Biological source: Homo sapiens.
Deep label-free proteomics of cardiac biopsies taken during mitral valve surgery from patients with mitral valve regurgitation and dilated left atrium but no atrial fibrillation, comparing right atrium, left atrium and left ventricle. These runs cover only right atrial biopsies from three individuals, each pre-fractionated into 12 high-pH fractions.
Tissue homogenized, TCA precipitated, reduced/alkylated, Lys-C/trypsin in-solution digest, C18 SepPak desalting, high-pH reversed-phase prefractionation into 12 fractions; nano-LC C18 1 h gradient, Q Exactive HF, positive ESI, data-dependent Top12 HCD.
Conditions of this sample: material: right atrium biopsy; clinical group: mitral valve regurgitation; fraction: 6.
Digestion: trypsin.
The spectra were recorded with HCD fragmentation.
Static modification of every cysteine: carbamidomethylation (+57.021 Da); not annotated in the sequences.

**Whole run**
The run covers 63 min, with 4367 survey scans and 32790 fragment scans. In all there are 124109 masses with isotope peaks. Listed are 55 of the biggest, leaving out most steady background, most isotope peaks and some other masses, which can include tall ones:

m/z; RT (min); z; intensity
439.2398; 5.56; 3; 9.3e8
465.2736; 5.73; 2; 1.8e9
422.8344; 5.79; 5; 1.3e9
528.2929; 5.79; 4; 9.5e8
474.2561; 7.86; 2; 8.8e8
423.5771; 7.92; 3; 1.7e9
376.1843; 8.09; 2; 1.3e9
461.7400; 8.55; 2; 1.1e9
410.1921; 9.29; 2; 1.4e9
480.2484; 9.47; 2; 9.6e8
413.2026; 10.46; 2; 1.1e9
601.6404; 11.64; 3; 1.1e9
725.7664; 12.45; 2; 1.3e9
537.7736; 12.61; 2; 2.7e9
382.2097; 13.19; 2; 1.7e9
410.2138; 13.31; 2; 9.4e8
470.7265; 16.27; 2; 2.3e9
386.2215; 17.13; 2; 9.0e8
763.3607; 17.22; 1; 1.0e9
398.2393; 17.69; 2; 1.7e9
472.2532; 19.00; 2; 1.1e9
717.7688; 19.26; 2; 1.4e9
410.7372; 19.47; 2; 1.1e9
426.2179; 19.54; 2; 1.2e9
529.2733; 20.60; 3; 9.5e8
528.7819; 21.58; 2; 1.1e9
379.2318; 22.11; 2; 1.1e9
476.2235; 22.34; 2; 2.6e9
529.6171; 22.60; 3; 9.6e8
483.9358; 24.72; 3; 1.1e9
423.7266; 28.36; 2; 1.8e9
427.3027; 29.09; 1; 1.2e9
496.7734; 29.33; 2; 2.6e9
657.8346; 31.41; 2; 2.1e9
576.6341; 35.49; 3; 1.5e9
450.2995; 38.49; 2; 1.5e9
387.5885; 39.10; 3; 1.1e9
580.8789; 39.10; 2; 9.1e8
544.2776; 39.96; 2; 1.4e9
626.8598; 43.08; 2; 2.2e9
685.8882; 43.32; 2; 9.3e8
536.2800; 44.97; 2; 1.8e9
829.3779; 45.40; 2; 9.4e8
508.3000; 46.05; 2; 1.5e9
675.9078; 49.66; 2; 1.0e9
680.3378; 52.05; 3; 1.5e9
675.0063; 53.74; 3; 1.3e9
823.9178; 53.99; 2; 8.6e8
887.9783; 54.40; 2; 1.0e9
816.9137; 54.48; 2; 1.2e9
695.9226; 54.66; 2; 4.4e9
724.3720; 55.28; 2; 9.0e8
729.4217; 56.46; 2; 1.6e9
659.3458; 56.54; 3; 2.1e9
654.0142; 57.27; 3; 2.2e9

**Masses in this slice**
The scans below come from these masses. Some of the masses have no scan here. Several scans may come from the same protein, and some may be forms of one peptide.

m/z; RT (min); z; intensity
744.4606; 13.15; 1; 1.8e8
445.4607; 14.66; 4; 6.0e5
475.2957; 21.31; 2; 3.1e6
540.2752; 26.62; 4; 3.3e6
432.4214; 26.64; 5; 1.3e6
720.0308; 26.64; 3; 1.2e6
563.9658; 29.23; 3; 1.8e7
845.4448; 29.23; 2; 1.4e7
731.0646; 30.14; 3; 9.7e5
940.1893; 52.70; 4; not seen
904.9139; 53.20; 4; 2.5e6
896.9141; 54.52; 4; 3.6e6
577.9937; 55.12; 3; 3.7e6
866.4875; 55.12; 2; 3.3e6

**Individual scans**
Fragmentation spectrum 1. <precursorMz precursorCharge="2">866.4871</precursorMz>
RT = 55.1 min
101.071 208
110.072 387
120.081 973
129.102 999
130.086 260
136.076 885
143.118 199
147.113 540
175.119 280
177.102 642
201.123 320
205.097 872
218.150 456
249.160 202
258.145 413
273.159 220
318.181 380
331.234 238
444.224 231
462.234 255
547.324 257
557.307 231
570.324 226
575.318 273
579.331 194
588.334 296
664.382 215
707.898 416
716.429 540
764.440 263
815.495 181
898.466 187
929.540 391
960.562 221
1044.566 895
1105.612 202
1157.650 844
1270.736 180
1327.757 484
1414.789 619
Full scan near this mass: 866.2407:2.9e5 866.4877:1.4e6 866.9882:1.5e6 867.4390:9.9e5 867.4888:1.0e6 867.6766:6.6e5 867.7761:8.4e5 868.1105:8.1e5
What each peak is:
- 147.113: y1
- 218.150: y2
- 331.234: y3
- 588.334: y5
- 716.429: y6
- 815.495: y7
- 929.540: y8
- 1044.566: y9
- 1157.650: y10
- 579.331: y10^2
- 1270.736: y11
- 1327.757: y12
- 664.382: y12^2
- 1414.789: y13
- 707.898: y13^2
- 764.440: y14^2
- 205.097: b2
- 318.181: b3
- 462.234: b5
- 575.318: b6
- 129.102: y1-H2O
- 130.086: y1-NH3
- 201.123: y2-NH3
- 570.324: y5-H2O
- 444.224: b5-H2O
- 557.307: b6-H2O
- 177.102: a2
- 547.324: a6
- 258.145: internal LSG
- 101.071: Imm-Q
- 120.081: Imm-F
Plausible peptides: {"GFLSGLLDNVKQELAK": "99%"}

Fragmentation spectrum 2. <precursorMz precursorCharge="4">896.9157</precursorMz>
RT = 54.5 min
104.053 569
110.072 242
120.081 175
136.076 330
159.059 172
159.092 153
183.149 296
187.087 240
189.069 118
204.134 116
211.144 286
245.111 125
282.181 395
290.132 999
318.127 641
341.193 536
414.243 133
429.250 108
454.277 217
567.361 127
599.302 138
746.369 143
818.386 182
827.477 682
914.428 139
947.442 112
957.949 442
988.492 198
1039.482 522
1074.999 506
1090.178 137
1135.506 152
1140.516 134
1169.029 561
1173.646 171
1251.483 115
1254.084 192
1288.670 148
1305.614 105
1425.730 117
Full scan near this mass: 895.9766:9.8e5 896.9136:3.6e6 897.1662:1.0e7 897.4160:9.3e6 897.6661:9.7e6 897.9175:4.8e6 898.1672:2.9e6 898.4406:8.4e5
What each peak is:
- 204.134: y2
- 341.193: y3
- 454.277: y4
- 567.361: y5
- 827.477: y7
- 414.243: y7^2
- 1173.646: y10
- 1288.670: y11
- 1425.730: y12
- 914.428: y15^2
- 957.949: y16^2
- 1039.482: y17^2
- 1074.999: y18^2
- 1140.516: y19^2
- 1169.029: y20^2
- 1254.084: y22^2
- 318.127: b2
- 599.302: b5
- 746.369: b6
- 947.442: b9
- 1135.506: b11
- 1305.614: b13
- 290.132: a2
- 183.149: internal PL-CO
- 189.069: internal GM
- 211.144: internal PL
- 282.181: internal PLA
- 429.250: internal PLAF
- 104.053: Imm-M
- 110.072: Imm-H
- 120.081: Imm-F
- 136.076: Imm-Y
- 159.092: Imm-W
Plausible peptides: {"MWPLAFGSGMGLGMAYSNCQHDFQAPYLLHGK": "99%"}

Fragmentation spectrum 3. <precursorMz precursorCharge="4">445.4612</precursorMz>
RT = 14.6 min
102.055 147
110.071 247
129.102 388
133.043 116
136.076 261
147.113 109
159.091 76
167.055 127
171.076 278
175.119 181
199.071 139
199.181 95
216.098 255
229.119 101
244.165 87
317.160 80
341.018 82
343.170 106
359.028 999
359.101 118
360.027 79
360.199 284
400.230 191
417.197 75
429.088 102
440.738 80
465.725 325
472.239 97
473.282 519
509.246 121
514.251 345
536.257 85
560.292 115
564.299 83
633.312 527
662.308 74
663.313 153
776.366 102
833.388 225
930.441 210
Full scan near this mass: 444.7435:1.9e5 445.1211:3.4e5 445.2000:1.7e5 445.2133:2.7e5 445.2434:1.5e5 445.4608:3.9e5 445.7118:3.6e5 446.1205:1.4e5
What each peak is:
- 175.119: y1
- 560.292: y4
- 776.366: y6
- 833.388: y7
- 417.197: y7^2
- 930.441: y8
- 465.725: y8^2
- 514.251: y9^2
- 343.170: y9^3
- 216.098: a2
- 102.055: Imm-E
- 110.071: Imm-H
Plausible peptides: {"NESGGHAVPPGSETHFR": "90%"}

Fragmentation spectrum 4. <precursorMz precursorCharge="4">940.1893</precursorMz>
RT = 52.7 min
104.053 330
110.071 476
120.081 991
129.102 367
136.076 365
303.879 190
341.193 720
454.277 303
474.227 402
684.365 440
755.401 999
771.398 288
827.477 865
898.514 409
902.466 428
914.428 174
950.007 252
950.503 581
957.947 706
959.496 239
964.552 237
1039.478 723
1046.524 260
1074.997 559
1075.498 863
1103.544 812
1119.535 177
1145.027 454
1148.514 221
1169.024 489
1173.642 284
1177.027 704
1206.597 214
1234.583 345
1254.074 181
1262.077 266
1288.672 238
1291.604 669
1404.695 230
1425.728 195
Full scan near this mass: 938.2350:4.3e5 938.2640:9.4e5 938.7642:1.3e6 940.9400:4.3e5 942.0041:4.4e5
What each peak is:
- 341.193: y3
- 454.277: y4
- 827.477: y7
- 898.514: y8
- 1173.642: y10
- 1288.672: y11
- 1425.728: y12
- 914.428: y15^2
- 957.947: y16^2
- 1039.478: y17^2
- 1074.997: y18^2
- 1148.514: y19^2
- 1177.027: y20^2
- 1262.077: y22^2
- 474.227: b3
- 684.365: b5
- 755.401: b6
- 902.466: b7
- 959.496: b8
- 1046.524: b9
- 1103.544: b10
- 1234.583: b11
- 1291.604: b12
- 1404.695: b13
- 129.102: y1-H2O
- 1145.027: y20-CH4SO^2
- 1206.597: a11
- 104.053: Imm-M
- 110.071: Imm-H
- 120.081: Imm-F
- 136.076: Imm-Y
- 1075.498: y18^2+i
Plausible peptides: {"RMWPLAFGSGMGLGM(ox)AYSNCQHDFQAPYLLHGK at M+1": "99%"}

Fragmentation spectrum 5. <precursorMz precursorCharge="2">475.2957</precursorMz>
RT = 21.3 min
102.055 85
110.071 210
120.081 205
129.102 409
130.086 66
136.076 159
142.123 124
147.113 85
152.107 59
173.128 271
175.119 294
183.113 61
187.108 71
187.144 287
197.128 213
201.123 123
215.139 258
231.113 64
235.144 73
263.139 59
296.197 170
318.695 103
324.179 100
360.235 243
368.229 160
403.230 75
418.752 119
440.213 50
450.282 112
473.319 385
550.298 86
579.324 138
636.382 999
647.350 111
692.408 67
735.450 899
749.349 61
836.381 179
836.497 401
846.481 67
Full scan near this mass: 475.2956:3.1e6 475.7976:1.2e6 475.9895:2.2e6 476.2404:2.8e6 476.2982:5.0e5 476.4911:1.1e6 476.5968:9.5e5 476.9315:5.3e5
What each peak is:
- 175.119: y1
- 360.235: y3
- 473.319: y4
- 636.382: y5
- 318.695: y5^2
- 735.450: y6
- 368.229: y6^2
- 836.497: y7
- 418.752: y7^2
- 215.139: b2
- 197.128: b2-H2O
- 296.197: b3-H2O
- 187.144: a2
- 173.128: internal TV-CO
- 183.113: internal TV-H2O
- 201.123: internal TV
- 235.144: internal VY-CO
- 263.139: internal VY
- 136.076: Imm-Y
Plausible peptides: {"LTVYLGKR": "99%"}

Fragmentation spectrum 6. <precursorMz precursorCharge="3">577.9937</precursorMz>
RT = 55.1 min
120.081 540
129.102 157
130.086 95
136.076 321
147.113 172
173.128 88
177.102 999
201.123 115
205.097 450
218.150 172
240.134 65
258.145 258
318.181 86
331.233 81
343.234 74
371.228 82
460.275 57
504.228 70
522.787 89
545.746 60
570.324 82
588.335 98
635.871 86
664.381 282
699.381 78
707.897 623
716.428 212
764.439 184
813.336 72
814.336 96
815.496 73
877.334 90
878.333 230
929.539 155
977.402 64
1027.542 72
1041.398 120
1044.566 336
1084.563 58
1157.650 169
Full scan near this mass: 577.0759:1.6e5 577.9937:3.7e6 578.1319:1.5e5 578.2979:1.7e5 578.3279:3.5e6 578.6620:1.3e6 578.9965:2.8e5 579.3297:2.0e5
Same neutral mass as scan 1, at another charge and at about the same time. Shared peaks include that scan's y6, y7, y8, y9, y10, y12^2, y13^2 and y14^2.
What each peak is:
- 147.113: y1
- 218.150: y2
- 331.233: y3
- 460.275: y4
- 588.335: y5
- 716.428: y6
- 815.496: y7
- 929.539: y8
- 1044.566: y9
- 522.787: y9^2
- 1157.650: y10
- 635.871: y11^2
- 664.381: y12^2
- 707.897: y13^2
- 764.439: y14^2
- 205.097: b2
- 318.181: b3
- 129.102: y1-H2O
- 130.086: y1-NH3
- 201.123: y2-NH3
- 570.324: y5-H2O
- 1027.542: y9-NH3
- 699.381: y13-NH3^2
- 177.102: a2
- 240.134: internal LSG-H2O
- 258.145: internal LSG
- 371.228: internal LSGL
- 120.081: Imm-F
Plausible peptides: {"GFLSGLLDNVKQELAK": "99%"}

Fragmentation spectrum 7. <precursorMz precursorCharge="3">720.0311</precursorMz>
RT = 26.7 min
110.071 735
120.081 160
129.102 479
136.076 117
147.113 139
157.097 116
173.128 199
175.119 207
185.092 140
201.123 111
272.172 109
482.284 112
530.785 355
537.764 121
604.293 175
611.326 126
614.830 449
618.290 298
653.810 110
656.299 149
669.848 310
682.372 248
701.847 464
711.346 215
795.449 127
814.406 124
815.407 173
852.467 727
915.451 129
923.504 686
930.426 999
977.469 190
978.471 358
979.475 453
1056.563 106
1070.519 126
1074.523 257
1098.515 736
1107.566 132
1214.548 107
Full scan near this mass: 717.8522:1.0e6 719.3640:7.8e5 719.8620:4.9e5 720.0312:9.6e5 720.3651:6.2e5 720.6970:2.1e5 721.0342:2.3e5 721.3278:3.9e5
What each peak is:
- 175.119: y1
- 482.284: y4
- 611.326: y5
- 795.449: y7
- 852.467: y8
- 923.504: y9
- 530.785: y10^2
- 614.830: y12^2
- 915.451: y18^2
- 979.475: y19^2
- 201.123: b2
- 815.407: b8
- 930.426: b9
- 1098.515: b11
- 618.290: b12^2
- 653.810: b13^2
- 173.128: a2
- 1070.519: a11
- 110.071: Imm-H
Plausible peptides: {"SLQDASRGDPAHAGLAELGHR": "99%"}

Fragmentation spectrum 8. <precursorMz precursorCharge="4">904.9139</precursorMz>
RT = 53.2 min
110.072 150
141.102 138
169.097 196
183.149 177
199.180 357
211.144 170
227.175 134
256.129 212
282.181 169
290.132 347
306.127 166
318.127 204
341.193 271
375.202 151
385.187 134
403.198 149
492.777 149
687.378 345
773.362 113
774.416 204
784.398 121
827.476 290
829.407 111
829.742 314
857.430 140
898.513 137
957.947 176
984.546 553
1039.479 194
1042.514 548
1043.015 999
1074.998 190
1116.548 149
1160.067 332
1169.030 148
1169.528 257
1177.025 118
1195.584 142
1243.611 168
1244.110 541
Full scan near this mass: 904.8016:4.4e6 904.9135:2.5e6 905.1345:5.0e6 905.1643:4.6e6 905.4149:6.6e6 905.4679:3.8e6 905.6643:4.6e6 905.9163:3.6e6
Relative to scan 2, the neutral mass is about 31.99 Da heavier. The peaks in common include scan 2's b2, y3, y7, y16^2, y17^2 and y18^2.
What each peak is:
- 341.193: y3
- 827.476: y7
- 898.513: y8
- 957.947: y16^2
- 1039.479: y17^2
- 1074.998: y18^2
- 1177.025: y20^2
- 318.127: b2
- 290.132: a2
- 282.181: internal PLA
- 110.072: Imm-H
Plausible peptides: {"MWPLAFGSGM(ox)GLGM(ox)AYSNCQHDFQAPYLLHGK": "85%"}

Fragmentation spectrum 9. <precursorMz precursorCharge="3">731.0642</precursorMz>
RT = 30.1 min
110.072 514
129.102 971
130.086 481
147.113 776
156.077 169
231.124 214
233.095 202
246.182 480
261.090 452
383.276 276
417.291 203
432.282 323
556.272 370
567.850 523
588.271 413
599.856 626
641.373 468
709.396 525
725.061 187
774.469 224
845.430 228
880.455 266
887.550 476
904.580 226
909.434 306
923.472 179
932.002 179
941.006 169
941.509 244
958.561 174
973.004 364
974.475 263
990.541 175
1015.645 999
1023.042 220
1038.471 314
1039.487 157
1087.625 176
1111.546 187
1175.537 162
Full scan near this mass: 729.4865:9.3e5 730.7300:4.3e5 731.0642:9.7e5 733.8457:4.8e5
What each peak is:
- 147.113: y1
- 246.182: y2
- 432.282: y4
- 909.434: y8
- 1038.471: y9
- 1175.537: y10
- 588.271: y10^2
- 383.276: b3
- 774.469: b6
- 887.550: b7
- 1015.645: b8
- 641.373: b10^2
- 923.472: b15^2
- 973.004: b16^2
- 129.102: y1-H2O
- 130.086: y1-NH3
- 974.475: y9-CH4SO
- 556.272: y10-CH4SO^2
- 567.850: b9-H2O^2
- 709.396: prec-CH4SO^3
- 725.061: prec-NH3^3
- 110.072: Imm-H
Plausible peptides: {"IIRPFFLKHESQM(ox)DSVVK at M+1": "99%"}

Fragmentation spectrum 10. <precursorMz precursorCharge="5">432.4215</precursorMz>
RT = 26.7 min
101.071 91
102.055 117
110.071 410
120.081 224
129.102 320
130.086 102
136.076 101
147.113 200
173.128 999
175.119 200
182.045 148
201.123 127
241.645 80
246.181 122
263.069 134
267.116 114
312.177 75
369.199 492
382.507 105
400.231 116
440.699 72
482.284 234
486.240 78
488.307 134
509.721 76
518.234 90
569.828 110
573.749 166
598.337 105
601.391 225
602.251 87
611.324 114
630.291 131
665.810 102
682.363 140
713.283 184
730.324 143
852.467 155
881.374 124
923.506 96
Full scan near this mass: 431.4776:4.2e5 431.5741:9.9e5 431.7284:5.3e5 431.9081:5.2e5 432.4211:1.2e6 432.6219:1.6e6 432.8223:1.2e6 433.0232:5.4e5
The same neutral mass as scan 7, at another charge and at about the same time. Shared peaks include scan 7's b2, y1, y4, y5, y8 and y9.
What each peak is:
- 175.119: y1
- 312.177: y2
- 369.199: y3
- 482.284: y4
- 241.645: y4^2
- 611.324: y5
- 682.363: y6
- 852.467: y8
- 923.506: y9
- 201.123: b2
- 173.128: a2
- 101.071: Imm-Q
- 102.055: Imm-E
- 110.071: Imm-H
Plausible peptides: {"SLQDASRGDPAHAGLAELGHR": "90%"}

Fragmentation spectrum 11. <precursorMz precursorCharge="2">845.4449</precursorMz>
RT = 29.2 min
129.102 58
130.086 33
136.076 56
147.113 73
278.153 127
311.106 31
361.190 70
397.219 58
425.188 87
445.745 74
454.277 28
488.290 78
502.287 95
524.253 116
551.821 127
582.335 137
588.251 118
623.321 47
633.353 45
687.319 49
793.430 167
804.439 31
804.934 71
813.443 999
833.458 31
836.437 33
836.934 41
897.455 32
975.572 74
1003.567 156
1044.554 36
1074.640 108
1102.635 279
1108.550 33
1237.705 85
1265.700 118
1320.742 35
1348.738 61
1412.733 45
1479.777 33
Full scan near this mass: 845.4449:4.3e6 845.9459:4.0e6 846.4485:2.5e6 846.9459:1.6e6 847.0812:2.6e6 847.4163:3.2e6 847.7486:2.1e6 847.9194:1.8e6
What each peak is:
- 147.113: y1
- 278.153: y2
- 425.188: y3
- 588.251: y4
- 687.319: y5
- 897.455: y7
- 1108.550: y9
- 454.277: b4
- 582.335: b5
- 793.430: b7
- 397.219: b7^2
- 445.745: b8^2
- 1003.567: b9
- 502.287: b9^2
- 1102.635: b10
- 551.821: b10^2
- 1265.700: b11
- 633.353: b11^2
- 1412.733: b12
- 129.102: y1-H2O
- 130.086: y1-NH3
- 361.190: y3-CH4SO
- 524.253: y4-CH4SO
- 623.321: y5-CH4SO
- 833.458: y7-CH4SO
- 1044.554: y9-CH4SO
- 1348.738: b12-CH4SO
- 1479.777: b13-CH4SO
- 975.572: a9
- 1074.640: a10
- 1237.705: a11
- 813.443: prec-CH4SO^2
- 836.437: prec-H2O^2
- 836.934: prec-NH3^2
- 311.106: internal YM(ox)
- 136.076: Imm-Y
Plausible peptides: {"RTPVQPNPIVYM(ox)MK": "99%"}

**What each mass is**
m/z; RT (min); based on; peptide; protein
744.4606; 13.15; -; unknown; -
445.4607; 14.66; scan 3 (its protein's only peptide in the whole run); NESGGHAVPPGSETHFR; BOLA1 (rests on one peptide)
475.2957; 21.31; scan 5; LTVYLGKR; ARRB1 (or a close relative)
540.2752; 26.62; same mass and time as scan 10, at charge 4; SLQDASRGDPAHAGLAELGHR; PBXIP1
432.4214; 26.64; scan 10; SLQDASRGDPAHAGLAELGHR; PBXIP1
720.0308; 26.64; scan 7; SLQDASRGDPAHAGLAELGHR; PBXIP1
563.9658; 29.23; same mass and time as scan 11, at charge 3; RTPVQPNPIVYM(ox)MK; NDUFB10
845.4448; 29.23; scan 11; RTPVQPNPIVYM(ox)MK; NDUFB10
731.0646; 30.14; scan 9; IIRPFFLKHESQM(ox)DSVVK at M+1; REEP5
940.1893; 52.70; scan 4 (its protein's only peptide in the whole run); RMWPLAFGSGMGLGM(ox)AYSNCQHDFQAPYLLHGK at M+1; MICOS10 (rests on one peptide)
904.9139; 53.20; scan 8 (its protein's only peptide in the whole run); MWPLAFGSGM(ox)GLGM(ox)AYSNCQHDFQAPYLLHGK; MICOS10 (rests on one peptide)
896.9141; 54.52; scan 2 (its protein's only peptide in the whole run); MWPLAFGSGMGLGMAYSNCQHDFQAPYLLHGK; MICOS10 (rests on one peptide)
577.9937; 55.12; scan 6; GFLSGLLDNVKQELAK; TIMM44
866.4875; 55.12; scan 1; GFLSGLLDNVKQELAK; TIMM44

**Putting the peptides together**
- Scans 2, 4 and 8: 2 peptides of MICOS complex subunit MIC10 (MICOS10, Q5TGZ0). These scans cover residues 39-71 of its 78 residues.